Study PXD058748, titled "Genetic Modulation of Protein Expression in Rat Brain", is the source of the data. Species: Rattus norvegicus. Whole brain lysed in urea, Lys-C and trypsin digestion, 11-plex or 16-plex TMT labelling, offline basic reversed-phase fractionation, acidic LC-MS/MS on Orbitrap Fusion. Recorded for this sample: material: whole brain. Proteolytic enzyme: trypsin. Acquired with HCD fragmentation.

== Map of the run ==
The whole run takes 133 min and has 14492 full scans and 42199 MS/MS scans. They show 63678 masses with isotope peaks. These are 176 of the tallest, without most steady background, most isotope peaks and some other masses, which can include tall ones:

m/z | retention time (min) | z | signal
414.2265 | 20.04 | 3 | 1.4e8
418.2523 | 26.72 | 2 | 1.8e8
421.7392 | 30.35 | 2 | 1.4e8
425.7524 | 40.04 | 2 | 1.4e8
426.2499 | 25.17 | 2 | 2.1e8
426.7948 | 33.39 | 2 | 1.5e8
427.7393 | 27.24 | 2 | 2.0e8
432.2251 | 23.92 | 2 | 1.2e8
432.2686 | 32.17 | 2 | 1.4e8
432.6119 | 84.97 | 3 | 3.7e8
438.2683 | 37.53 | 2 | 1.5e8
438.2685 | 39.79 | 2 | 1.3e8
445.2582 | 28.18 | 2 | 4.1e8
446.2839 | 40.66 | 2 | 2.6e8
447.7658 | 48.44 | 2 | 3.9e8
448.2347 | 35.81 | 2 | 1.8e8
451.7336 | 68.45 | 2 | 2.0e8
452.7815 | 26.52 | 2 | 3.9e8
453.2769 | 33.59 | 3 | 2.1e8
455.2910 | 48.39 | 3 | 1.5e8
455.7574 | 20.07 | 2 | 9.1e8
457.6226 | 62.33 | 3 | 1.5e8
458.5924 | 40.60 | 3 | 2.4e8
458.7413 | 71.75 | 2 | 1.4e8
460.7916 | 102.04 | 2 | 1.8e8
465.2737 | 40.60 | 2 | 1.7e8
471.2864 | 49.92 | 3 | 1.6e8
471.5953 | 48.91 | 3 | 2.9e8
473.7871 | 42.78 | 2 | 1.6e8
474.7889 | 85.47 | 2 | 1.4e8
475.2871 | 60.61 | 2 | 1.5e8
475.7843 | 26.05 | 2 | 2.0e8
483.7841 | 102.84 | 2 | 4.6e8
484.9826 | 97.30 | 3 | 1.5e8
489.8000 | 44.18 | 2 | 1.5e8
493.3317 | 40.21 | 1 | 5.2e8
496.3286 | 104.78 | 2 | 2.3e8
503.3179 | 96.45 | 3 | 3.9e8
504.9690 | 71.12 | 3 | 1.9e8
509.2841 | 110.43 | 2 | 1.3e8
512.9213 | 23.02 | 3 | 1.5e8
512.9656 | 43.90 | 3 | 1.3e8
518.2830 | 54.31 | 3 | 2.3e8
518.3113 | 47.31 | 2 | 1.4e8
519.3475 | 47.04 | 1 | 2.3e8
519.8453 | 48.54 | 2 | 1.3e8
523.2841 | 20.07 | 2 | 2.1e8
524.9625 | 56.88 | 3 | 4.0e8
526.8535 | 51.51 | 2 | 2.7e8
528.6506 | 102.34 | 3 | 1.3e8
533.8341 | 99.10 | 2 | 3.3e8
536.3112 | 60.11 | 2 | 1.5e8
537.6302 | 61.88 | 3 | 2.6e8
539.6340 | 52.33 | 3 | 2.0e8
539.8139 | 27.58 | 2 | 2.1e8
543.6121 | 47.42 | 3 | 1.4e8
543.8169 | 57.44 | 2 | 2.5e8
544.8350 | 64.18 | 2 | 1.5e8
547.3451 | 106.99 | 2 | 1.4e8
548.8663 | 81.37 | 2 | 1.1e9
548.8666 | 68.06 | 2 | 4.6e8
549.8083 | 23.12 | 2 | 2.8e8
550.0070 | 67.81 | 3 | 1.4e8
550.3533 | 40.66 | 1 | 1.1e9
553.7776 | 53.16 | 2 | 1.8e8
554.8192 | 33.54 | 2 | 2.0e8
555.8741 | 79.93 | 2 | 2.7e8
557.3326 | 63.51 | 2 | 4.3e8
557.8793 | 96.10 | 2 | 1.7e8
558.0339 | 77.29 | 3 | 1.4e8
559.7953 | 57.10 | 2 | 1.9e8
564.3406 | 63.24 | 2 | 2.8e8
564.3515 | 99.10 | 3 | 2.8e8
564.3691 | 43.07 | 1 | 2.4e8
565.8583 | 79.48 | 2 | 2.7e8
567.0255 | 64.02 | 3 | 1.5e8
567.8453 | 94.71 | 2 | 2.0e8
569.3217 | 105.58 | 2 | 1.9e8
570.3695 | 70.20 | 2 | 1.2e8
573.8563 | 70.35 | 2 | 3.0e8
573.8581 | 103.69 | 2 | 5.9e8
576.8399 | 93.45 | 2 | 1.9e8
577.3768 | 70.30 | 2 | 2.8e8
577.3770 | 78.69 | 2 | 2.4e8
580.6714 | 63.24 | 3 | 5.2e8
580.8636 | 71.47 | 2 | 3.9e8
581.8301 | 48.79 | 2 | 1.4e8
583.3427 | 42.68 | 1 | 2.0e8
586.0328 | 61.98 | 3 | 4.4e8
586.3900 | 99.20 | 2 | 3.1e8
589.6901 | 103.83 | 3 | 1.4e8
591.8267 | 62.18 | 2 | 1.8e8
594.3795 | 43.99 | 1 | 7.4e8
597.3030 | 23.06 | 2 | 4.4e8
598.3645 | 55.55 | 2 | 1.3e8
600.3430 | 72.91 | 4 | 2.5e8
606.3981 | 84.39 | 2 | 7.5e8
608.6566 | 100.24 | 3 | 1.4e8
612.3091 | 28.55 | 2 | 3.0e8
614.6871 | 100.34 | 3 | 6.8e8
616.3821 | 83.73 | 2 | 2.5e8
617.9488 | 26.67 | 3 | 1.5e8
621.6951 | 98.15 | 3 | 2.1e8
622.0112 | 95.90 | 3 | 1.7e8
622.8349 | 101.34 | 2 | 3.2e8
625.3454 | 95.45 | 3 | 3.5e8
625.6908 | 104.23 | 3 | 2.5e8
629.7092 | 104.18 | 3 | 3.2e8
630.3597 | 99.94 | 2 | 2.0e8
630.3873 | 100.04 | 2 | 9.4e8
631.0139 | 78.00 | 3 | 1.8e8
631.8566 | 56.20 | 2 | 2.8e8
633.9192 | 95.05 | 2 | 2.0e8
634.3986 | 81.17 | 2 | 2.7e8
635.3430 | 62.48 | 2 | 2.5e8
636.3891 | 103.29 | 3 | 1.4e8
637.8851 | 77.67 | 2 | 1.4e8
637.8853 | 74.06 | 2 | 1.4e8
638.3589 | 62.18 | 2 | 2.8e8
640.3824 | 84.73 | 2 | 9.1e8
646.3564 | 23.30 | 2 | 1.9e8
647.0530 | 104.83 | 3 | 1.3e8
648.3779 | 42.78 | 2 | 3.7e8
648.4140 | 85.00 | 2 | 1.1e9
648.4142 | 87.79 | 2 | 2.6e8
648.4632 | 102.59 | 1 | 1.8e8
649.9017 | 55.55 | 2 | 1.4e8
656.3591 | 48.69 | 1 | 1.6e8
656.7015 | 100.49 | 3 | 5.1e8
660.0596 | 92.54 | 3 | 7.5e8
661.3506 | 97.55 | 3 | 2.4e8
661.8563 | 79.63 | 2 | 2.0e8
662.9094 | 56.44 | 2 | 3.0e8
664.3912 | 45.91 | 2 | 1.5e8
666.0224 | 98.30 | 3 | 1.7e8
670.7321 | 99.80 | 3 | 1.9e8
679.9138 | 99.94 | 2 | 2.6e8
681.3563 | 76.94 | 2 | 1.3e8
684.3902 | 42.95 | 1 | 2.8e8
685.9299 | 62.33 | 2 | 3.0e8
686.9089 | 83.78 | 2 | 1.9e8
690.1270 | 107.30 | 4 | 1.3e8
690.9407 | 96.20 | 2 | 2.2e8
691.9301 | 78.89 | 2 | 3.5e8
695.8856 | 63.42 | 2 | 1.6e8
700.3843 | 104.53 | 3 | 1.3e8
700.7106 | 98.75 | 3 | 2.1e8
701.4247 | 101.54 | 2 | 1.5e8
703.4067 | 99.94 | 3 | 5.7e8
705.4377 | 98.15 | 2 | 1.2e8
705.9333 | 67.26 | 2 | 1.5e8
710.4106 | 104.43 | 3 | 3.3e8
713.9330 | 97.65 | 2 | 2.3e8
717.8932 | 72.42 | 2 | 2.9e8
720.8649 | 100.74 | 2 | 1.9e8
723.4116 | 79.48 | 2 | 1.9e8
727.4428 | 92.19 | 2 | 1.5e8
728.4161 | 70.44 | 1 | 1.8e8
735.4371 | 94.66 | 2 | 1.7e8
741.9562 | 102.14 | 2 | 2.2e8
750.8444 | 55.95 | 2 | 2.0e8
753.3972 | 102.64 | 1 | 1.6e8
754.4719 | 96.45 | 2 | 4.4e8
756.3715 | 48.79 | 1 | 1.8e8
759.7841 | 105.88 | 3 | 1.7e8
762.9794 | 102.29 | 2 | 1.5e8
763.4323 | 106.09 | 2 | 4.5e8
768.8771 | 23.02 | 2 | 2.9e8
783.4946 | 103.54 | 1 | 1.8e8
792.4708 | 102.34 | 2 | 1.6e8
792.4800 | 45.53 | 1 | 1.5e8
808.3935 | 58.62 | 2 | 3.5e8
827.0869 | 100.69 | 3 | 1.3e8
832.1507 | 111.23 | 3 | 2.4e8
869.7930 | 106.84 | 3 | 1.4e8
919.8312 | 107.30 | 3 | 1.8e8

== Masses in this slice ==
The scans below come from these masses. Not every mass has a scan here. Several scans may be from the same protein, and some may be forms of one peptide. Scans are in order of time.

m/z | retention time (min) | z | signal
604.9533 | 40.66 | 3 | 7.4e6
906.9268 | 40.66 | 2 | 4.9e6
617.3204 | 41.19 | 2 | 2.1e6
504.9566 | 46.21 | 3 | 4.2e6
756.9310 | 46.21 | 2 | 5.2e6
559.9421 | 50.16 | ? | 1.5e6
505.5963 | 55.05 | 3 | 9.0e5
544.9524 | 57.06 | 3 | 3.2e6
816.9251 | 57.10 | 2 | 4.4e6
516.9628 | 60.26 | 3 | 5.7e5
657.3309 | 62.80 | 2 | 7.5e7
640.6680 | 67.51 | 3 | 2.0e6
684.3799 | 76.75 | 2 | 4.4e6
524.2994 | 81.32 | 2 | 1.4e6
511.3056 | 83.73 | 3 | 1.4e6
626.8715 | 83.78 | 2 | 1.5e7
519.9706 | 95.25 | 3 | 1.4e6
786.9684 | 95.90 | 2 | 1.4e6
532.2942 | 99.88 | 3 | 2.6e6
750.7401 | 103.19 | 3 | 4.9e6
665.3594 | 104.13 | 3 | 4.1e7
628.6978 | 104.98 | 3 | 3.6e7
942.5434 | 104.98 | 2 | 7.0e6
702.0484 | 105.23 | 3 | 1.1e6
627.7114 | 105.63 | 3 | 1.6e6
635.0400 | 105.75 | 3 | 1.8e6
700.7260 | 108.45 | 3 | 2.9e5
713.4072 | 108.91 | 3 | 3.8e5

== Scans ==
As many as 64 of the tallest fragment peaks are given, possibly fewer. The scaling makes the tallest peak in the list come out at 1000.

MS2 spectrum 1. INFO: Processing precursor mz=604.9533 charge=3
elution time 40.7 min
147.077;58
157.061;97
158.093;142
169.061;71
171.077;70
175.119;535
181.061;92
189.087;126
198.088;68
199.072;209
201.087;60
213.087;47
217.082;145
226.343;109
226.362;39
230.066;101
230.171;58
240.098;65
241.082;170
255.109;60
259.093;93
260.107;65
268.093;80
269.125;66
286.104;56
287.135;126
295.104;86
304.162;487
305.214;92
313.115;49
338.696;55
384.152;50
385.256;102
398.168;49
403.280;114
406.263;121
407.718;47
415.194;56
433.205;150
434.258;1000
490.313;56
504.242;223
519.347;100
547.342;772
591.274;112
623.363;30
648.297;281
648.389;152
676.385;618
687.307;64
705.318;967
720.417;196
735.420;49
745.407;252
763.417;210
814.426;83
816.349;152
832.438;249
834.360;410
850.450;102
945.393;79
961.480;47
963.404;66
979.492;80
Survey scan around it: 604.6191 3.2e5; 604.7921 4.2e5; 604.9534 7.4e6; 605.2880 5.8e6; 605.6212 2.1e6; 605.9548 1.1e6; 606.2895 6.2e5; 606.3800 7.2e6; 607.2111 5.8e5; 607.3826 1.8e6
Best match: (tmtpro)-ELESSEEGGSAEER
Certainty: 0.99
Interpreted peaks: {"175.119": "y1+ +R", "304.162": "y2+ +E", "433.205": "y3+ +E", "504.242": "y4+ +A", "591.274": "y5+ +S", "648.297": "y6+ +G", "705.318": "y7+ +G", "834.360": "y8+ +E", "963.404": "y9+ +E", "434.258": "b1+ +(tmtpro)-E", "547.342": "b2+ +L", "676.385": "b3+ +E", "763.417": "b4+ +S", "850.450": "b5+ +S", "979.492": "b6+ +E", "158.093": "y1-NH3+", "287.135": "y2-NH3+", "415.194": "y3-H2O+", "687.307": "y7-H2O+", "816.349": "y8-H2O+", "945.393": "y9-H2O+", "745.407": "b4-H2O+", "832.438": "b5-H2O+", "961.480": "b6-H2O+", "406.263": "a1+", "519.347": "a2+", "648.389": "a3+", "735.420": "a4+", "189.087": "int. ES-CO", "199.072": "int. ES-H2O", "201.087": "int. AE", "217.082": "int. ES", "241.082": "int. EE-H2O", "259.093": "int. EE", "305.214": "cleaved tag"}

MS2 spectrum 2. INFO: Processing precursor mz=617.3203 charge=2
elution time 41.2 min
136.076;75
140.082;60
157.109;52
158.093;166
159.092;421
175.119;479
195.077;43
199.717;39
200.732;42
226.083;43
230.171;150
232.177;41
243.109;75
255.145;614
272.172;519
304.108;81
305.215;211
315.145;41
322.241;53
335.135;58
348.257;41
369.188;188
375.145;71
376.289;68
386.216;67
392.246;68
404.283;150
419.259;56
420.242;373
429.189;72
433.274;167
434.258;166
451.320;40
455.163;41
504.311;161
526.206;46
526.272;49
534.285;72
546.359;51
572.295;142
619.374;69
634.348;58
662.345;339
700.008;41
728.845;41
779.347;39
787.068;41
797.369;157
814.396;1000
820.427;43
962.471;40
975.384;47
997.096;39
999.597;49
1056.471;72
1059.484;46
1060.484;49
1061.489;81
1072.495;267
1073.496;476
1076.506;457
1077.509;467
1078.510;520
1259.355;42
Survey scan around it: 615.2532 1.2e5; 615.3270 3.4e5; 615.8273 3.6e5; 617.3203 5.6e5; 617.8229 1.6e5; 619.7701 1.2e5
Best match: (tmtpro)-DNQWNPR
Certainty: 0.98
Interpreted peaks: {"175.119": "y1+ +R", "272.172": "y2+ +P", "386.216": "y3+ +N", "572.295": "y4+ +W", "814.396": "y6+ +NQ", "420.242": "b1+ +(tmtpro)-D", "534.285": "b2+ +N", "662.345": "b3+ +Q", "962.471": "b5+ +WN", "157.109": "y1-H2O+", "158.093": "y1-NH3+", "255.145": "y2-NH3+", "369.188": "y3-NH3+", "797.369": "y6-NH3+", "392.246": "a1+", "634.348": "a3+", "243.109": "int. NQ", "315.145": "int. QW", "429.189": "int. NQW", "159.092": "Imm-W", "305.215": "cleaved tag"}

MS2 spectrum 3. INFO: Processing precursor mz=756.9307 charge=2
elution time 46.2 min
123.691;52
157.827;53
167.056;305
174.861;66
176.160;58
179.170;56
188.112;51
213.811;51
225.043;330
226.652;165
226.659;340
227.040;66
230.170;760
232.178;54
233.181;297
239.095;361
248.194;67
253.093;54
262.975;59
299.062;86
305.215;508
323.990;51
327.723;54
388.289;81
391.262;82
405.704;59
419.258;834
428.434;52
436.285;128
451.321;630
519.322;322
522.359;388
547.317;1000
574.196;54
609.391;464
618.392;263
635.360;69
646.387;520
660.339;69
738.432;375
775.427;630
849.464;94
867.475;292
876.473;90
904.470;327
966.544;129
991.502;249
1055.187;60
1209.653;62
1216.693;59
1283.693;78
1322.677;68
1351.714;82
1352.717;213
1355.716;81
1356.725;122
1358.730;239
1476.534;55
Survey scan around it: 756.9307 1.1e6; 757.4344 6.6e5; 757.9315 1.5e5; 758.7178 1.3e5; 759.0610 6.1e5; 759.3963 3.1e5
Best match: (tmtpro)-NQVEESAK(tmtpro)
Certainty: 0.99
Interpreted peaks: {"451.321": "y1+ +K(tmtpro)", "522.359": "y2+ +A", "609.391": "y3+ +S", "738.432": "y4+ +E", "867.475": "y5+ +E", "966.544": "y6+ +V", "419.258": "b1+ +(tmtpro)-N", "547.317": "b2+ +Q", "646.387": "b3+ +V", "775.427": "b4+ +E", "904.470": "b5+ +E", "991.502": "b6+ +S", "849.464": "y5-H2O+", "391.262": "a1+", "519.322": "a2+", "618.392": "a3+", "876.473": "a5+", "305.215": "cleaved tag"}

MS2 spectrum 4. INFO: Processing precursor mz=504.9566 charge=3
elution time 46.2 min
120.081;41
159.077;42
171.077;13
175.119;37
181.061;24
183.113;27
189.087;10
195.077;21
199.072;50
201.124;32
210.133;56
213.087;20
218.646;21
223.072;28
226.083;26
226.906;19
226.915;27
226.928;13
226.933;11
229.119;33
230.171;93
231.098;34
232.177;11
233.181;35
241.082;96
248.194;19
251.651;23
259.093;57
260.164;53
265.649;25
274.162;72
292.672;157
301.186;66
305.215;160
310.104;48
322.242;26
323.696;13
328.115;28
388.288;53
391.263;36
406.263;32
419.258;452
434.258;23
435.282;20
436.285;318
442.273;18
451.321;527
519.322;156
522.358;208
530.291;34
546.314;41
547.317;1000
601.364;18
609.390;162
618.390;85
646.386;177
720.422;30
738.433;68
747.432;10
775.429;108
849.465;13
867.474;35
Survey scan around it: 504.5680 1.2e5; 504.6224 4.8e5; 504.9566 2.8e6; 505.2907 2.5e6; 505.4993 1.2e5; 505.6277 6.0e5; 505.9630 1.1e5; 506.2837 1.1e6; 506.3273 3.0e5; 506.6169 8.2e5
The same neutral mass as scan 3, in a different charge state and at about the same time. Recurring here: that scan's b2+, b3+, b4+, y1+, y2+, y3+, y4+ and y5+.
Best match: (tmtpro)-NQVEESAK(tmtpro)
Certainty: 0.99
Interpreted peaks: {"451.321": "y1+ +K(tmtpro)", "522.358": "y2+ +A", "609.390": "y3+ +S", "738.433": "y4+ +E", "867.474": "y5+ +E", "419.258": "b1+ +(tmtpro)-N", "547.317": "b2+ +Q", "646.386": "b3+ +V", "775.429": "b4+ +E", "720.422": "y4-H2O+", "849.465": "y5-H2O+", "530.291": "b2-NH3+", "391.263": "a1+", "519.322": "a2+", "618.390": "a3+", "747.432": "a4+", "159.077": "int. SA", "201.124": "int. VE-CO", "229.119": "int. VE", "231.098": "int. EE-CO", "241.082": "int. EE-H2O", "259.093": "int. EE", "305.215": "cleaved tag"}

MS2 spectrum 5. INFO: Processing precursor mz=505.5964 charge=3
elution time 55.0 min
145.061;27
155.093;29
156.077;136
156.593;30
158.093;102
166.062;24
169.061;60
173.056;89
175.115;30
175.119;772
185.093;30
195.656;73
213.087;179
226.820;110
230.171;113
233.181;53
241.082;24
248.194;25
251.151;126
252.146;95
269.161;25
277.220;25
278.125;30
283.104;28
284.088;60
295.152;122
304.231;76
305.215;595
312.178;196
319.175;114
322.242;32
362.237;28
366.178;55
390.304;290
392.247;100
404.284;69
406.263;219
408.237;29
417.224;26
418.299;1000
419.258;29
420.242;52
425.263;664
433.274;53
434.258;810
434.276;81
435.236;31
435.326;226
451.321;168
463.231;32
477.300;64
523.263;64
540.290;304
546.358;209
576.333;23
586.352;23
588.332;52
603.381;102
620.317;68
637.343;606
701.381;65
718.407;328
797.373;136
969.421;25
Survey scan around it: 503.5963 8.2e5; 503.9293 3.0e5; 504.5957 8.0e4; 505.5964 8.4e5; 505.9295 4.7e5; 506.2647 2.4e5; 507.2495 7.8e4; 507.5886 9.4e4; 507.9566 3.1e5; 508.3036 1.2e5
Best match: (tmtpro)-LQGDC(cam)PDLHR
Certainty: 0.99
Interpreted peaks: {"175.119": "y1+ +R", "312.178": "y2+ +H", "156.593": "y2++", "425.263": "y3+ +L", "540.290": "y4+ +D", "637.343": "y5+ +P", "319.175": "y5++", "797.373": "y6+ +C(cam)", "969.421": "y8+ +GD", "418.299": "b1+ +(tmtpro)-L", "546.358": "b2+ +Q", "603.381": "b3+ +G", "718.407": "b4+ +D", "158.093": "y1-NH3+", "295.152": "y2-NH3+", "408.237": "y3-NH3+", "523.263": "y4-NH3+", "620.317": "y5-NH3+", "586.352": "b3-NH3+", "701.381": "b4-NH3+", "390.304": "a1+", "145.061": "int. GD-CO", "173.056": "int. GD", "185.093": "int. PD-CO", "213.087": "int. PD", "251.151": "int. LH", "366.178": "int. DLH", "463.231": "int. PDLH", "305.215": "cleaved tag"}

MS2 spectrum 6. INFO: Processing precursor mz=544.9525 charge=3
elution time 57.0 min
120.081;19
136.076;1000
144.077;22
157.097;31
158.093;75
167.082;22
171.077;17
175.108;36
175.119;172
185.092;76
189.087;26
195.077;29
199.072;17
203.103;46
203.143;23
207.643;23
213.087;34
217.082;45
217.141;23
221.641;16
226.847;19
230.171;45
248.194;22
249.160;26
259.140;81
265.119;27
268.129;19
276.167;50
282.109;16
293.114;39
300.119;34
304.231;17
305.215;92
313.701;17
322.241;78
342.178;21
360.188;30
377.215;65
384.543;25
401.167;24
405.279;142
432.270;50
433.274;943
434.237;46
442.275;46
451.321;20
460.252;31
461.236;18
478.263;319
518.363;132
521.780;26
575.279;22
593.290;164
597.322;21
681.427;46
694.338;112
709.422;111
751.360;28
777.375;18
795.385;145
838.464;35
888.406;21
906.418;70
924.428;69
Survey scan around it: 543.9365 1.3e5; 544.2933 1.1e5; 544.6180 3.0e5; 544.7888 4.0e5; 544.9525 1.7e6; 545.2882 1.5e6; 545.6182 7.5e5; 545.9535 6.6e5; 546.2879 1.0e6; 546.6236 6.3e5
Best match: (tmtpro)-QLYETTDTTTR
Certainty: 0.99
Interpreted peaks: {"175.119": "y1+ +R", "276.167": "y2+ +T", "377.215": "y3+ +T", "478.263": "y4+ +T", "593.290": "y5+ +D", "694.338": "y6+ +T", "795.385": "y7+ +T", "924.428": "y8+ +E", "433.274": "b1+ +(tmtpro)-Q", "709.422": "b3+ +LY", "838.464": "b4+ +E", "158.093": "y1-NH3+", "259.140": "y2-NH3+", "360.188": "y3-NH3+", "460.252": "y4-H2O+", "461.236": "y4-NH3+", "575.279": "y5-H2O+", "777.375": "y7-H2O+", "906.418": "y8-H2O+", "405.279": "a1+", "518.363": "a2+", "681.427": "a3+", "175.108": "int. TT-CO", "185.092": "int. TT-H2O", "189.087": "int. TD-CO", "199.072": "int. TD-H2O", "203.103": "int. TT", "217.082": "int. TD", "265.119": "int. YE-CO", "293.114": "int. YE", "136.076": "Imm-Y", "305.215": "cleaved tag"}

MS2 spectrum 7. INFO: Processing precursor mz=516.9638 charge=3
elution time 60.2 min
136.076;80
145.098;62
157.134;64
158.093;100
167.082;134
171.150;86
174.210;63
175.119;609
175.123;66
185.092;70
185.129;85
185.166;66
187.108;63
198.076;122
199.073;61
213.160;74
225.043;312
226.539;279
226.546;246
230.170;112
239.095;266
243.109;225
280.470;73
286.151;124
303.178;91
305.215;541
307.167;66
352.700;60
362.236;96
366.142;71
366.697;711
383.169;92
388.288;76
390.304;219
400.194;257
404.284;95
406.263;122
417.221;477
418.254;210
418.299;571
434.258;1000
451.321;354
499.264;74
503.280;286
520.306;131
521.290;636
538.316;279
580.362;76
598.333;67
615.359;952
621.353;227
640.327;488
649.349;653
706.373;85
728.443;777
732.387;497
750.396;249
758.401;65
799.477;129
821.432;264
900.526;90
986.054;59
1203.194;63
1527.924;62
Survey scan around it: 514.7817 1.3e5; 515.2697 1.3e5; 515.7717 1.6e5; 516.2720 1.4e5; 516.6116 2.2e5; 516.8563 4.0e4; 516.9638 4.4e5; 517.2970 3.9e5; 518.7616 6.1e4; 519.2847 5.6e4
Best match: (tmtpro)-ESQTALVVNQR
Certainty: 0.99
Interpreted peaks: {"175.119": "y1+ +R", "303.178": "y2+ +Q", "417.221": "y3+ +N", "615.359": "y5+ +VV", "728.443": "y6+ +L", "799.477": "y7+ +A", "900.526": "y8+ +T", "434.258": "b1+ +(tmtpro)-E", "521.290": "b2+ +S", "649.349": "b3+ +Q", "750.396": "b4+ +T", "821.432": "b5+ +A", "158.093": "y1-NH3+", "286.151": "y2-NH3+", "400.194": "y3-NH3+", "499.264": "y4-NH3+", "598.333": "y5-NH3+", "503.280": "b2-H2O+", "732.387": "b4-H2O+", "406.263": "a1+", "621.353": "a3+", "157.134": "int. AL-CO", "185.129": "int. AL", "185.166": "int. LV-CO", "213.160": "int. LV", "243.109": "int. NQ", "305.215": "cleaved tag"}

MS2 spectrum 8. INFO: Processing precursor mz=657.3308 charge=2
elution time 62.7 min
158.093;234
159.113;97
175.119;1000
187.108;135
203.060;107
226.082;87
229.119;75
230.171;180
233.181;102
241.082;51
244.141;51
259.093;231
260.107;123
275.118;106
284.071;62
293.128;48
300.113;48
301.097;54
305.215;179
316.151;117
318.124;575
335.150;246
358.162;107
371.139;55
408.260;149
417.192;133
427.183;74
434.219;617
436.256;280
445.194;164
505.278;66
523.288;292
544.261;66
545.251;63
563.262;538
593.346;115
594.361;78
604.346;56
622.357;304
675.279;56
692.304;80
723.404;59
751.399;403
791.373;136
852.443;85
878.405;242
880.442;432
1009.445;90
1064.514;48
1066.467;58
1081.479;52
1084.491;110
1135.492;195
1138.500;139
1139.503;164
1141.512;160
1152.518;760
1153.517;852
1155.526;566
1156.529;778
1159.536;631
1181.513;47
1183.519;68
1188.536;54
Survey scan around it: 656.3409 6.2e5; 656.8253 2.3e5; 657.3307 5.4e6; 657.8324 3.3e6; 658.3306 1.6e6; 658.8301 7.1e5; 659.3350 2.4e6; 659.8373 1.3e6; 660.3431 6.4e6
Best match: (tmtpro)-MSVEEVC(cam)R
Certainty: 0.99
Interpreted peaks: {"175.119": "y1+ +R", "335.150": "y2+ +C(cam)", "434.219": "y3+ +V", "563.262": "y4+ +E", "692.304": "y5+ +E", "791.373": "y6+ +V", "878.405": "y7+ +S", "436.256": "b1+ +(tmtpro)-M", "523.288": "b2+ +S", "622.357": "b3+ +V", "751.399": "b4+ +E", "880.442": "b5+ +E", "158.093": "y1-NH3+", "318.124": "y2-NH3+", "417.192": "y3-NH3+", "545.251": "y4-H2O+", "675.279": "y5-NH3+", "505.278": "b2-H2O+", "604.346": "b3-H2O+", "408.260": "a1+", "594.361": "a3+", "723.404": "a4+", "852.443": "a5+", "159.113": "int. SV-CO", "187.108": "int. SV", "229.119": "int. VE", "241.082": "int. EE-H2O", "259.093": "int. EE", "260.107": "int. VC(cam)", "316.151": "int. SVE", "358.162": "int. VEE", "445.194": "int. SVEE", "305.215": "cleaved tag"}

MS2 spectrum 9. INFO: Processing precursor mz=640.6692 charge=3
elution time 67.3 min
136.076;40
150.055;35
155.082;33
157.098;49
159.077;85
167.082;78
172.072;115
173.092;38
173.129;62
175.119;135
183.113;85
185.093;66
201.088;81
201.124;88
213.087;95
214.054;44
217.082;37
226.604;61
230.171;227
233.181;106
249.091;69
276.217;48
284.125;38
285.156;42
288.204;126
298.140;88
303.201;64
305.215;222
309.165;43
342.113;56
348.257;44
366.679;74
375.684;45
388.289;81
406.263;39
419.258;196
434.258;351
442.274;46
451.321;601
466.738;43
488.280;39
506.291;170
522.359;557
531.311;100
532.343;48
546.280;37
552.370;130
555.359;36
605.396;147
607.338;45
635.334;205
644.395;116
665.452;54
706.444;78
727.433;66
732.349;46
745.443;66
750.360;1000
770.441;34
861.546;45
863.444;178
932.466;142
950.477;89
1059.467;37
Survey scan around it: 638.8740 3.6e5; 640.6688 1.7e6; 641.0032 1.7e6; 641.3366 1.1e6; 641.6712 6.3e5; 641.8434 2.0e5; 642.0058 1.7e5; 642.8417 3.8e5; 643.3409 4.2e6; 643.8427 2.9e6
Best match: (tmtpro)-NSEDLSAETM(ox)AK(tmtpro)
Certainty: 0.99
Interpreted peaks: {"451.321": "y1+ +K(tmtpro)", "522.359": "y2+ +A", "770.441": "y4+ +TM(ox)", "419.258": "b1+ +(tmtpro)-N", "506.291": "b2+ +S", "635.334": "b3+ +E", "750.360": "b4+ +D", "863.444": "b5+ +L", "950.477": "b6+ +S", "605.396": "y3-CH4SO+", "706.444": "y4-CH4SO+", "488.280": "b2-H2O+", "732.349": "b4-H2O+", "932.466": "b6-H2O+", "607.338": "a3+", "159.077": "int. SA", "173.092": "int. AE-CO", "173.129": "int. LS-CO", "183.113": "int. LS-H2O", "201.088": "int. AE", "201.124": "int. LS", "217.082": "int. SE", "249.091": "int. TM(ox)", "305.215": "cleaved tag"}

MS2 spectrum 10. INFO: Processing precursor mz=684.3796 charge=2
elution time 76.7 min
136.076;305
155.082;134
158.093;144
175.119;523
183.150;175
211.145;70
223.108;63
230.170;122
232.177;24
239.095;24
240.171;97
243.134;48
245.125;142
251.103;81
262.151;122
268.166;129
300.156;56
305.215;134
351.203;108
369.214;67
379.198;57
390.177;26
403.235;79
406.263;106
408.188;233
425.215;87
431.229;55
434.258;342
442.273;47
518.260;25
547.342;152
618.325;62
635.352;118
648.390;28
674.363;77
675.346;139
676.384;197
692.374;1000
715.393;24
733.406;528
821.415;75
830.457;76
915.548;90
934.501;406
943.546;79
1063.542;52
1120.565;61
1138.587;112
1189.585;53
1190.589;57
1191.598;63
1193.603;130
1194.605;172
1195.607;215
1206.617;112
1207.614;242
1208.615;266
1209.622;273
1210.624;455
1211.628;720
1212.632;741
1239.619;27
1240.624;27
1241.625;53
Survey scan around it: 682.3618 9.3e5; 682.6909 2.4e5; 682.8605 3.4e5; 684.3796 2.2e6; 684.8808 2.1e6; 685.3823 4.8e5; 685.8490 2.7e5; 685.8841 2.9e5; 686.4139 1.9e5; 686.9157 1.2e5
Best match: (tmtpro)-ELEGPIYSR
Certainty: 0.99
Interpreted peaks: {"175.119": "y1+ +R", "262.151": "y2+ +S", "425.215": "y3+ +Y", "635.352": "y5+ +PI", "692.374": "y6+ +G", "821.415": "y7+ +E", "934.501": "y8+ +L", "434.258": "b1+ +(tmtpro)-E", "547.342": "b2+ +L", "676.384": "b3+ +E", "733.406": "b4+ +G", "830.457": "b5+ +P", "943.546": "b6+ +I", "158.093": "y1-NH3+", "245.125": "y2-NH3+", "408.188": "y3-NH3+", "618.325": "y5-NH3+", "674.363": "y6-H2O+", "675.346": "y6-NH3+", "715.393": "b4-H2O+", "406.263": "a1+", "648.390": "a3+", "915.548": "a6+", "155.082": "int. GP", "183.150": "int. PI-CO", "211.145": "int. PI", "223.108": "int. YS-CO", "243.134": "int. LE", "251.103": "int. YS", "268.166": "int. GPI", "300.156": "int. LEG", "431.229": "int. GPIY", "136.076": "Imm-Y", "305.215": "cleaved tag"}

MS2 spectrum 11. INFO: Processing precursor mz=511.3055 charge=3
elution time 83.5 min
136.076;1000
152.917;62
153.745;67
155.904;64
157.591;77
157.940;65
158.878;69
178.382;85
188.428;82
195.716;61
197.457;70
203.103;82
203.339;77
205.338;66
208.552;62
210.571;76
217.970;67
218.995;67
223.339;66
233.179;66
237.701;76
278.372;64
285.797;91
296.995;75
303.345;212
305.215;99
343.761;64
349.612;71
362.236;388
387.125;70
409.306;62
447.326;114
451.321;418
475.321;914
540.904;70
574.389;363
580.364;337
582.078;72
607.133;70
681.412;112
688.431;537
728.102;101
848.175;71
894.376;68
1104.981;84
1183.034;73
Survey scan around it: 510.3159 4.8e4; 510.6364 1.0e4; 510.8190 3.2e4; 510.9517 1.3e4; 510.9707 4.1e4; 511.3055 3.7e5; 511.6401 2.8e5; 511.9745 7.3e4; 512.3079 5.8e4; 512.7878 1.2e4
Best match: (tmtpro)-GIVNYTEK(tmtpro)
Certainty: 0.99
Interpreted peaks: {"451.321": "y1+ +K(tmtpro)", "580.364": "y2+ +E", "681.412": "y3+ +T", "362.236": "b1+ +(tmtpro)-G", "475.321": "b2+ +I", "574.389": "b3+ +V", "688.431": "b4+ +N", "447.326": "a2+", "136.076": "Imm-Y", "305.215": "cleaved tag"}

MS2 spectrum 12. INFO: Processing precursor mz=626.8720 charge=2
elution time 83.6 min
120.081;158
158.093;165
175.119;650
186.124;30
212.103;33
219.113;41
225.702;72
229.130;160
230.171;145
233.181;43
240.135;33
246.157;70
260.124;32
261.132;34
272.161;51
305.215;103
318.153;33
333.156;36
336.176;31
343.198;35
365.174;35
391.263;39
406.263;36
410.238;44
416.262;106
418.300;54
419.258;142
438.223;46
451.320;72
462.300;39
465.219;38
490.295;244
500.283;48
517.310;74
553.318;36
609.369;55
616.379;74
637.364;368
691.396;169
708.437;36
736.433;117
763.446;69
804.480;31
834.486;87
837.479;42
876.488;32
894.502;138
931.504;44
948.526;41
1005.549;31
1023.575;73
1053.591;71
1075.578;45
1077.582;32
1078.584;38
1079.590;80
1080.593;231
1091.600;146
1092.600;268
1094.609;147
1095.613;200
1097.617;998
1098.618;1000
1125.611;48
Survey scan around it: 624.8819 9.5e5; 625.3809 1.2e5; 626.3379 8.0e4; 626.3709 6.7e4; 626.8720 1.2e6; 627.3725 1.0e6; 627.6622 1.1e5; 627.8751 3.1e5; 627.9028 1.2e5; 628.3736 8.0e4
Best match: (tmtpro)-NAFVTGIAR
Certainty: 0.99
Interpreted peaks: {"175.119": "y1+ +R", "246.157": "y2+ +A", "416.262": "y4+ +GI", "517.310": "y5+ +T", "616.379": "y6+ +V", "763.446": "y7+ +F", "834.486": "y8+ +A", "419.258": "b1+ +(tmtpro)-N", "490.295": "b2+ +A", "637.364": "b3+ +F", "736.433": "b4+ +V", "837.479": "b5+ +T", "894.502": "b6+ +G", "158.093": "y1-NH3+", "229.130": "y2-NH3+", "500.283": "y5-NH3+", "876.488": "b6-H2O+", "391.263": "a1+", "462.300": "a2+", "609.369": "a3+", "708.437": "a4+", "272.161": "int. TGI", "343.198": "int. TGIA", "120.081": "Imm-F", "305.215": "cleaved tag"}

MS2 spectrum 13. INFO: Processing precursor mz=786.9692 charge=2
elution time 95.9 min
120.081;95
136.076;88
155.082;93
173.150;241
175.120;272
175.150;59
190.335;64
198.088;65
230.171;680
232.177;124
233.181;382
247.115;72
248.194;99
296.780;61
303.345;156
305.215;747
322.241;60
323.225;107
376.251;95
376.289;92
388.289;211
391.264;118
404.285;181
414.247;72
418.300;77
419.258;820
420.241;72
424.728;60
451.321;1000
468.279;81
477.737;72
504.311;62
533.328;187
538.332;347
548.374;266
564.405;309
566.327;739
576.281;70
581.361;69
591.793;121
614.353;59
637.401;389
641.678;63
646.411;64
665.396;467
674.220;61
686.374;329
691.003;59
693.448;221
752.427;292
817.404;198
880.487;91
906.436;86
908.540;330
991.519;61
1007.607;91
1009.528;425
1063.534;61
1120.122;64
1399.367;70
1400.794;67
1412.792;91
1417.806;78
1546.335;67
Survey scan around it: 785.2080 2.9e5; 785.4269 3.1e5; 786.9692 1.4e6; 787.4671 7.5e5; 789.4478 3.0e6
Best match: (tmtpro)-NFVSQELK(tmtpro)
Certainty: 0.99
Interpreted peaks: {"451.321": "y1+ +K(tmtpro)", "564.405": "y2+ +L", "693.448": "y3+ +E", "908.540": "y5+ +SQ", "1007.607": "y6+ +V", "504.311": "y6++", "419.258": "b1+ +(tmtpro)-N", "566.327": "b2+ +F", "665.396": "b3+ +V", "752.427": "b4+ +S", "880.487": "b5+ +Q", "1009.528": "b6+ +E", "991.519": "b6-H2O+", "391.264": "a1+", "538.332": "a2+", "637.401": "a3+", "120.081": "Imm-F", "305.215": "cleaved tag"}

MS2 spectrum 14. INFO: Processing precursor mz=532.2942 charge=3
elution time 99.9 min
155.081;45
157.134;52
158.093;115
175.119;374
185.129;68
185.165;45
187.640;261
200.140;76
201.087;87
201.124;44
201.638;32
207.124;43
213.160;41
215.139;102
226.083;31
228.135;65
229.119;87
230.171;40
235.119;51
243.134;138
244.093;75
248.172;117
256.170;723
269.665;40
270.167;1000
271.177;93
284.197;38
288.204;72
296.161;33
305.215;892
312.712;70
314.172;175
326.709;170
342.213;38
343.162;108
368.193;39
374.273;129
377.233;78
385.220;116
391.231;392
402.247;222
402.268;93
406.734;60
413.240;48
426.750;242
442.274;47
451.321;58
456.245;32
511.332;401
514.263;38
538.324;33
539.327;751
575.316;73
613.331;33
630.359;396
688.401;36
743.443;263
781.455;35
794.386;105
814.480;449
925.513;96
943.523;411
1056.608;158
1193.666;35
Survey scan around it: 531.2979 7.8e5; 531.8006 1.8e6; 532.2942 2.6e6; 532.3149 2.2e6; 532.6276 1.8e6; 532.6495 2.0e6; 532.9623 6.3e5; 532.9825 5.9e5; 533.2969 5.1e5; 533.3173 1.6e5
Best match: (tmtpro)-ESSADILTEIGR
Certainty: 0.55
Not ruled out: other - 0.45
Interpreted peaks: {"175.119": "y1+ +R", "575.316": "y5+", "688.401": "y6+ +L", "794.386": "b5+", "158.093": "y1-NH3+", "305.215": "cleaved tag"}

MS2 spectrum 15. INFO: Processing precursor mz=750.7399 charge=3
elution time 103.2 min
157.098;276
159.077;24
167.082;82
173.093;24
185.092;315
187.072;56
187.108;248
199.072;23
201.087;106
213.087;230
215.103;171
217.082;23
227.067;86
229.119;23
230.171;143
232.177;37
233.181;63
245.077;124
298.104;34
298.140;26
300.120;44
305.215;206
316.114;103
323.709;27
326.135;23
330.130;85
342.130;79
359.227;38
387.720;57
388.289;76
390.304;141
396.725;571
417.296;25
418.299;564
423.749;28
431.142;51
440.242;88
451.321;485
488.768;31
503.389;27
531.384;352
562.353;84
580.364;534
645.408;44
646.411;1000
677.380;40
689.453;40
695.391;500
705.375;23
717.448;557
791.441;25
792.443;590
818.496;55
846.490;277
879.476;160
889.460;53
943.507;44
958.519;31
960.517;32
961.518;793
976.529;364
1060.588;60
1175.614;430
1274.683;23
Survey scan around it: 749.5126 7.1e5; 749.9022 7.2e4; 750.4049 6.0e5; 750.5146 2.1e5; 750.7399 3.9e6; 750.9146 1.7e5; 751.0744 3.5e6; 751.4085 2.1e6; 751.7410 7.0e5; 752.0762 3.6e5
Best match: (tmtpro)-LLDAEDVDVPSPDEK(tmtpro)
Certainty: 0.99
Interpreted peaks: {"451.321": "y1+ +K(tmtpro)", "580.364": "y2+ +E", "695.391": "y3+ +D", "792.443": "y4+ +P", "396.725": "y4++", "879.476": "y5+ +S", "440.242": "y5++", "976.529": "y6+ +P", "488.768": "y6++", "418.299": "b1+ +(tmtpro)-L", "531.384": "b2+ +L", "646.411": "b3+ +D", "717.448": "b4+ +A", "846.490": "b5+ +E", "961.518": "b6+ +D", "1060.588": "b7+ +V", "1175.614": "b8+ +D", "1274.683": "b9+ +V", "562.353": "y2-H2O+", "677.380": "y3-H2O+", "387.720": "y4-H2O++", "958.519": "y6-H2O+", "943.507": "b6-H2O+", "390.304": "a1+", "503.389": "a2+", "689.453": "a4+", "818.496": "a5+", "157.098": "int. PS-CO", "159.077": "int. DA-CO", "167.082": "int. PS-H2O", "173.093": "int. AE-CO", "185.092": "int. PS", "187.072": "int. DA", "187.108": "int. DV-CO", "201.087": "int. AE", "213.087": "int. PD", "215.103": "int. DV", "217.082": "int. ED-CO", "227.067": "int. ED-H2O", "229.119": "int. LD", "245.077": "int. ED", "298.104": "int. DAE-H2O", "300.120": "int. SPD", "316.114": "int. DAE", "330.130": "int. DVD", "342.130": "int. PDE", "431.142": "int. DAED", "305.215": "cleaved tag"}

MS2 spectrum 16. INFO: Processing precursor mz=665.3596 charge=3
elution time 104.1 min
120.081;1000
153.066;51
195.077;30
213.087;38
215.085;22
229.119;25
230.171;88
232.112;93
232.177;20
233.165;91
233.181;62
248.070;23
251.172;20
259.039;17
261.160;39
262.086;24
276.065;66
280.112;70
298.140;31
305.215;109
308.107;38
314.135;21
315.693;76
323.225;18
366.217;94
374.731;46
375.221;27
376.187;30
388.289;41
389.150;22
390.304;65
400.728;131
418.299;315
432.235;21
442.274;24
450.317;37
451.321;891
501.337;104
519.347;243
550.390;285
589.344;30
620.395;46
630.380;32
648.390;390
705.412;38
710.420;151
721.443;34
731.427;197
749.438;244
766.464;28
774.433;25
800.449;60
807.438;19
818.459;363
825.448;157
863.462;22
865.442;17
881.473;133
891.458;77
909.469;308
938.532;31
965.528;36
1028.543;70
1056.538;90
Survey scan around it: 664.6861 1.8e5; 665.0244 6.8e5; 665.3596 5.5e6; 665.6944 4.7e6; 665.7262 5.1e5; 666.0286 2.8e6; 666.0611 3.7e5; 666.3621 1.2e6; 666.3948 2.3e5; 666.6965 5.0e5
Best match: (tmtpro)-LTETC(cam)FLDC(cam)VK(tmtpro)
Certainty: 0.99
Interpreted peaks: {"451.321": "y1+ +K(tmtpro)", "550.390": "y2+ +V", "710.420": "y3+ +C(cam)", "825.448": "y4+ +D", "938.532": "y5+ +L", "418.299": "b1+ +(tmtpro)-L", "519.347": "b2+ +T", "648.390": "b3+ +E", "749.438": "b4+ +T", "909.469": "b5+ +C(cam)", "1056.538": "b6+ +F", "807.438": "y4-H2O+", "501.337": "b2-H2O+", "630.380": "b3-H2O+", "731.427": "b4-H2O+", "891.458": "b5-H2O+", "390.304": "a1+", "620.395": "a3+", "721.443": "a4+", "881.473": "a5+", "1028.543": "a6+", "229.119": "int. LD", "233.165": "int. FL-CO", "248.070": "int. DC(cam)-CO", "261.160": "int. FL", "262.086": "int. TC(cam)", "276.065": "int. DC(cam)", "280.112": "int. C(cam)F-CO", "308.107": "int. C(cam)F", "376.187": "int. FLD", "389.150": "int. LDC(cam)", "120.081": "Imm-F", "305.215": "cleaved tag"}

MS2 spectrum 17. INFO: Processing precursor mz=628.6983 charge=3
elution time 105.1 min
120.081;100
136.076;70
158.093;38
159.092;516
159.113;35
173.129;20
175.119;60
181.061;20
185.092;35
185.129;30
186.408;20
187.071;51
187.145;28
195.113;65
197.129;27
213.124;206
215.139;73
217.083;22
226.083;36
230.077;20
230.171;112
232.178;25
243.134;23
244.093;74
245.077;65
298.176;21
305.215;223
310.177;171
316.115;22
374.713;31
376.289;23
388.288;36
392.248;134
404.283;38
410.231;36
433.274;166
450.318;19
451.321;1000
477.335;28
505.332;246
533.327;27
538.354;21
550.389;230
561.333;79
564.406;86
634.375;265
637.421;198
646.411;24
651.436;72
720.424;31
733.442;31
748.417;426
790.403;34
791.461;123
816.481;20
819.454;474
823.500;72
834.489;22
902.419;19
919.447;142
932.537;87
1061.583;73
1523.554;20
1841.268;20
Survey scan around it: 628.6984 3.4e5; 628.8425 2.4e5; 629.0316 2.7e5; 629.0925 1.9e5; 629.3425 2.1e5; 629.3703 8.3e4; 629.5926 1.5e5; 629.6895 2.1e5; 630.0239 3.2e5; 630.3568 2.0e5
Best match: (tmtpro)-SLENAIEWSVK(tmtpro)
Certainty: 0.99
Interpreted peaks: {"451.321": "y1+ +K(tmtpro)", "550.389": "y2+ +V", "637.421": "y3+ +S", "823.500": "y4+ +W", "392.248": "b1+ +(tmtpro)-S", "505.332": "b2+ +L", "634.375": "b3+ +E", "748.417": "b4+ +N", "819.454": "b5+ +A", "932.537": "b6+ +I", "1061.583": "b7+ +E", "477.335": "a2+", "720.424": "a4+", "791.461": "a5+", "185.129": "int. AI", "215.139": "int. LE-CO", "226.083": "int. EN-H2O", "243.134": "int. LE", "244.093": "int. EN", "159.092": "Imm-W", "305.215": "cleaved tag"}

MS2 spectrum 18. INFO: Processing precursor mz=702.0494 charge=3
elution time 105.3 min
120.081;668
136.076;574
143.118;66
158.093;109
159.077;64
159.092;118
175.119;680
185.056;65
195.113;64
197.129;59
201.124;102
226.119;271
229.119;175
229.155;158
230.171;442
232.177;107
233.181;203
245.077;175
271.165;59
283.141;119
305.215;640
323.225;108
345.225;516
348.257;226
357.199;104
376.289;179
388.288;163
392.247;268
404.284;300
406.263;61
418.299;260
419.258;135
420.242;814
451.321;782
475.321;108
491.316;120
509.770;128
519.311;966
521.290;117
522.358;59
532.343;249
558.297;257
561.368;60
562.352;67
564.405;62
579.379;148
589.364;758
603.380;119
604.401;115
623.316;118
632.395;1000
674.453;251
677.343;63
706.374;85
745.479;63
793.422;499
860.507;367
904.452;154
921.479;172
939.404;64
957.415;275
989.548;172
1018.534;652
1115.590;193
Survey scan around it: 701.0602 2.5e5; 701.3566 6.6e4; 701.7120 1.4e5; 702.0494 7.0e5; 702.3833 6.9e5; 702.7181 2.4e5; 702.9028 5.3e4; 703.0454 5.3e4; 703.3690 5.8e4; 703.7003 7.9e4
Best match: (tmtpro)-DVLLDEPPQGLYDAVR
Certainty: 0.99
Interpreted peaks: {"175.119": "y1+ +R", "345.225": "y3+ +AV", "623.316": "y5+ +YD", "793.422": "y7+ +GL", "921.479": "y8+ +Q", "1018.534": "y9+ +P", "509.770": "y9++", "1115.590": "y10+ +P", "558.297": "y10++", "420.242": "b1+ +(tmtpro)-D", "519.311": "b2+ +V", "632.395": "b3+ +L", "745.479": "b4+ +L", "860.507": "b5+ +D", "989.548": "b6+ +E", "158.093": "y1-NH3+", "904.452": "y8-NH3+", "392.247": "a1+", "491.316": "a2+", "604.401": "a3+", "195.113": "int. PP", "201.124": "int. LD-CO", "226.119": "int. PQ", "229.119": "int. LD", "245.077": "int. DE", "283.141": "int. PQG", "136.076": "Imm-Y", "305.215": "cleaved tag"}

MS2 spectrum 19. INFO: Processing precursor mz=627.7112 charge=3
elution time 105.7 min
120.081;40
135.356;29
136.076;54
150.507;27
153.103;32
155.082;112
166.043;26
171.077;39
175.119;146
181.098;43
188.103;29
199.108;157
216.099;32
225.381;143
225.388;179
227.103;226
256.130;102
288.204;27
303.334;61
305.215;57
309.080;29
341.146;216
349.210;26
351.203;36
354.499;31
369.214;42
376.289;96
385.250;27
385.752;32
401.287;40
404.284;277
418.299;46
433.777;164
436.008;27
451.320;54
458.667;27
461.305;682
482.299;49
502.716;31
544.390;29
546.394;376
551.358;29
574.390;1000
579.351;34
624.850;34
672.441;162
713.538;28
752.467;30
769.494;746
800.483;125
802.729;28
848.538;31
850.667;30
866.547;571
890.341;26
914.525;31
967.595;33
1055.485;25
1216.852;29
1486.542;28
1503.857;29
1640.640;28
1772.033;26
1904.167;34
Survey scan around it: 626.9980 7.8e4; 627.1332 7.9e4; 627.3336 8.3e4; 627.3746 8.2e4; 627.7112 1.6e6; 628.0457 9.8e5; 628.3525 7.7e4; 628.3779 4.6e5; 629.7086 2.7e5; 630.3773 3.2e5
Best match: (tmtpro)-VGLPENTPPGTLLLR
Certainty: 0.99
Interpreted peaks: {"175.119": "y1+ +R", "288.204": "y2+ +L", "401.287": "y3+ +L", "672.441": "y6+ +GTL", "769.494": "y7+ +P", "385.250": "y7++", "866.547": "y8+ +P", "433.777": "y8++", "967.595": "y9+ +T", "404.284": "b1+ +(tmtpro)-V", "461.305": "b2+ +G", "574.390": "b3+ +L", "800.483": "b5+ +PE", "914.525": "b6+ +N", "752.467": "y7-NH3+", "848.538": "y8-H2O+", "376.289": "a1+", "546.394": "a3+", "155.082": "int. PG", "181.098": "int. TP-H2O", "188.103": "int. NT-CO", "199.108": "int. TP", "216.099": "int. NT", "227.103": "int. PE", "256.130": "int. PGT", "341.146": "int. PEN", "369.214": "int. PGTL", "482.299": "int. PGTLL", "579.351": "int. PPGTLL", "305.215": "cleaved tag"}

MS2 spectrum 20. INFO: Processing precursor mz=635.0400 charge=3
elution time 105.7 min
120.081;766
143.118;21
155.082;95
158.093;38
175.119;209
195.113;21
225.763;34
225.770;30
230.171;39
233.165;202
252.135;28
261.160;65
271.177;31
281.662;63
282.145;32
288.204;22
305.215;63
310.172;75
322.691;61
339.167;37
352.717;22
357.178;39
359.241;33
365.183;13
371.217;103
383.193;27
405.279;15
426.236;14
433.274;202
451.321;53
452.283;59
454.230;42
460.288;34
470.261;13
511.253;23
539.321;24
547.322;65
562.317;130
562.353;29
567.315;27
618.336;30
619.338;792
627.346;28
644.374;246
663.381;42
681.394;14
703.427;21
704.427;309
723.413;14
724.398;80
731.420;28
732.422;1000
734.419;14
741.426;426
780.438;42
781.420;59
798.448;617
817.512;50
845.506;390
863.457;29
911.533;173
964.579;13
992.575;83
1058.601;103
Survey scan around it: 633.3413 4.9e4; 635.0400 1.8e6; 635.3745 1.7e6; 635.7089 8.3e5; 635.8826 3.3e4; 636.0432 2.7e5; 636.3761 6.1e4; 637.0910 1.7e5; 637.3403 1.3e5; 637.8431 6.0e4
Best match: (tmtpro)-QEGIIFIGPPSTAIR
Certainty: 0.99
Interpreted peaks: {"175.119": "y1+ +R", "288.204": "y2+ +I", "359.241": "y3+ +A", "460.288": "y4+ +T", "547.322": "y5+ +S", "644.374": "y6+ +P", "322.691": "y6++", "741.426": "y7+ +P", "371.217": "y7++", "798.448": "y8+ +G", "911.533": "y9+ +I", "1058.601": "y10+ +F", "433.274": "b1+ +(tmtpro)-Q", "562.317": "b2+ +E", "619.338": "b3+ +G", "732.422": "b4+ +I", "845.506": "b5+ +I", "992.575": "b6+ +F", "158.093": "y1-NH3+", "271.177": "y2-NH3+", "627.346": "y6-NH3+", "723.413": "y7-H2O+", "724.398": "y7-NH3+", "780.438": "y8-H2O+", "781.420": "y8-NH3+", "405.279": "a1+", "704.427": "a4+", "817.512": "a5+", "964.579": "a6+", "155.082": "int. GP", "195.113": "int. PP", "233.165": "int. IF-CO", "252.135": "int. GPP", "261.160": "int. IF", "282.145": "int. PPS", "339.167": "int. GPPS", "357.178": "int. PSTA", "383.193": "int. PPST", "454.230": "int. PPSTA", "470.261": "int. PSTAI", "567.315": "int. PPSTAI", "120.081": "Imm-F", "305.215": "cleaved tag"}

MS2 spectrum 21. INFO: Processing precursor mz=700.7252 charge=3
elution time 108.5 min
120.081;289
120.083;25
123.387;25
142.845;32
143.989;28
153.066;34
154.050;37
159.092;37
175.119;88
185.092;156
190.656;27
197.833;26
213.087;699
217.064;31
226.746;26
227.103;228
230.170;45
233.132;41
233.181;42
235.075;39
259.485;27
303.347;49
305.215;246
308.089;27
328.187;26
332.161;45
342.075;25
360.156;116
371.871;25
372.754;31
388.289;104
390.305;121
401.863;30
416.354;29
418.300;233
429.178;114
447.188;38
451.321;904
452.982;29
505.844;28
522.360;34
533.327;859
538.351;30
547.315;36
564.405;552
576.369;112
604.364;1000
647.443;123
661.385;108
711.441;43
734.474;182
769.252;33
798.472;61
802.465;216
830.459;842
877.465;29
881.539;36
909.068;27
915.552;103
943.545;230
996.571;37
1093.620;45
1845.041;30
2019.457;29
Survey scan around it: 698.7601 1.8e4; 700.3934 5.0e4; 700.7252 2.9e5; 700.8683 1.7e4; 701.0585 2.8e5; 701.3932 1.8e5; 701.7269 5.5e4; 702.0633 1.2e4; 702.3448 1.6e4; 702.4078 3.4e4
Best match: (tmtpro)-LDAPELPDFSM(ox)LK(tmtpro)
Certainty: 0.99
Interpreted peaks: {"451.321": "y1+ +K(tmtpro)", "564.405": "y2+ +L", "711.441": "y3+ +M(ox)", "798.472": "y4+ +S", "418.300": "b1+ +(tmtpro)-L", "533.327": "b2+ +D", "604.364": "b3+ +A", "830.459": "b5+ +PE", "943.545": "b6+ +L", "647.443": "y3-CH4SO+", "734.474": "y4-CH4SO+", "881.539": "y5-CH4SO+", "996.571": "y6-CH4SO+", "1093.620": "y7-CH4SO+", "390.305": "a1+", "576.369": "a3+", "802.465": "a5+", "915.552": "a6+", "185.092": "int. PD-CO", "213.087": "int. PD", "217.064": "int. SM(ox)-H2O", "227.103": "int. PE", "235.075": "int. SM(ox)", "360.156": "int. PDF", "447.188": "int. PDFS", "120.081": "Imm-F", "305.215": "cleaved tag"}

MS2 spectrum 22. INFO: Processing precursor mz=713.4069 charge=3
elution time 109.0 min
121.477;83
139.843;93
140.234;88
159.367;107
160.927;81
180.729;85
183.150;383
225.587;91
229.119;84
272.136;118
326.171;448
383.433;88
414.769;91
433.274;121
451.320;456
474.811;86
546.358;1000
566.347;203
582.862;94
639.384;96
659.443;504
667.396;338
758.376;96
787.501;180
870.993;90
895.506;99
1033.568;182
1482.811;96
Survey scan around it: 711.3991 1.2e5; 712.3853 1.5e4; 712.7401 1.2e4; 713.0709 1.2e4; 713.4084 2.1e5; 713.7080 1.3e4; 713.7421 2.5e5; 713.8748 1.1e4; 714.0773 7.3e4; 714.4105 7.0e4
Best match: (tmtpro)-GALLQMDPIDLTDK(tmtpro)
Certainty: 0.99
Interpreted peaks: {"451.320": "y1+ +K(tmtpro)", "566.347": "y2+ +D", "667.396": "y3+ +T", "895.506": "y5+ +DL", "433.274": "b2+ +(tmtpro)-GA", "546.358": "b3+ +L", "659.443": "b4+ +L", "787.501": "b5+ +Q", "1033.568": "b7+ +MD", "229.119": "int. ID", "326.171": "int. DPI"}

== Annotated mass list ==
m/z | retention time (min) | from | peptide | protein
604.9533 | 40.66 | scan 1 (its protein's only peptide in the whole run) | (tmtpro)-ELESSEEGGSAEER | C10h17orf75 (rests on one peptide)
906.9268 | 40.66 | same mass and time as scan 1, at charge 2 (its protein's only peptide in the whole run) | (tmtpro)-ELESSEEGGSAEER | C10h17orf75 (rests on one peptide)
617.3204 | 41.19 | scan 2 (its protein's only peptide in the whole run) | (tmtpro)-DNQWNPR | Prrc2c (rests on one peptide)
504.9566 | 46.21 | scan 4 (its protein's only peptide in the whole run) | (tmtpro)-NQVEESAK(tmtpro) | Slmap (rests on one peptide)
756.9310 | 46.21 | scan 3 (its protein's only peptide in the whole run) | (tmtpro)-NQVEESAK(tmtpro) | Slmap (rests on one peptide)
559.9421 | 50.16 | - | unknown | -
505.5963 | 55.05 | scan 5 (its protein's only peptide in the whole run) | (tmtpro)-LQGDC(cam)PDLHR | Vwf (rests on one peptide)
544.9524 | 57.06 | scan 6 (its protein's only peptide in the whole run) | (tmtpro)-QLYETTDTTTR | Xpo7 (rests on one peptide)
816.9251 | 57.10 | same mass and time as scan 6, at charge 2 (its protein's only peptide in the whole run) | (tmtpro)-QLYETTDTTTR | Xpo7 (rests on one peptide)
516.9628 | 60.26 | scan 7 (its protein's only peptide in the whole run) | (tmtpro)-ESQTALVVNQR | Tmem100 (rests on one peptide)
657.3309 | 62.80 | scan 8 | (tmtpro)-MSVEEVC(cam)R | Atp1a3
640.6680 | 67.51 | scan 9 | (tmtpro)-NSEDLSAETM(ox)AK(tmtpro) | Ppme1
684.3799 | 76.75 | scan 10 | (tmtpro)-ELEGPIYSR | Srgap2
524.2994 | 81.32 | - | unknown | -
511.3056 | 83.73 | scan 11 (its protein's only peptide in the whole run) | (tmtpro)-GIVNYTEK(tmtpro) | Prepl (rests on one peptide)
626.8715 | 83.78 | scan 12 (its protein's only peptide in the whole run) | (tmtpro)-NAFVTGIAR | Cyfip1 (rests on one peptide)
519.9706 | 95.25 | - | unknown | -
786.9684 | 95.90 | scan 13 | (tmtpro)-NFVSQELK(tmtpro) | Vps33b
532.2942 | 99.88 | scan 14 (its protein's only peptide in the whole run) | (tmtpro)-ESSADILTEIGR (uncertain) | Tmem109, if the peptide is right (rests on one peptide)
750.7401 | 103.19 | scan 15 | (tmtpro)-LLDAEDVDVPSPDEK(tmtpro) | Macf1
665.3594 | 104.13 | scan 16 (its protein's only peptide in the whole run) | (tmtpro)-LTETC(cam)FLDC(cam)VK(tmtpro) | Timm9 (rests on one peptide)
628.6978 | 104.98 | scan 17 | (tmtpro)-SLENAIEWSVK(tmtpro) | Ppme1
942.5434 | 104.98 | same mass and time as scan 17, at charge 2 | (tmtpro)-SLENAIEWSVK(tmtpro) | Ppme1
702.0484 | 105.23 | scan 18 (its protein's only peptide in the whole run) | (tmtpro)-DVLLDEPPQGLYDAVR | Slc18a3 (rests on one peptide)
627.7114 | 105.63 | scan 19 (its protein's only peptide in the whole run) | (tmtpro)-VGLPENTPPGTLLLR | Pcdhgc5 (rests on one peptide)
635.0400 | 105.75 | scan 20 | (tmtpro)-QEGIIFIGPPSTAIR | Mccc1
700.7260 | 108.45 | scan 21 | (tmtpro)-LDAPELPDFSM(ox)LK(tmtpro) | Vps33b
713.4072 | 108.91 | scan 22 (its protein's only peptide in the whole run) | (tmtpro)-GALLQMDPIDLTDK(tmtpro) | Pycard (rests on one peptide)

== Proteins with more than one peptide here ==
- Scans 9 and 17: 2 peptides of Protein phosphatase methylesterase 1 (Ppme1, Q4FZT2). These scans cover residues 122-133 and 207-217 of its 386 residues.
- Scans 13 and 21: 2 peptides of Vacuolar protein sorting-associated protein 33B (Vps33b, Q63616). These scans cover residues 7-19 and 325-332 of its 617 residues.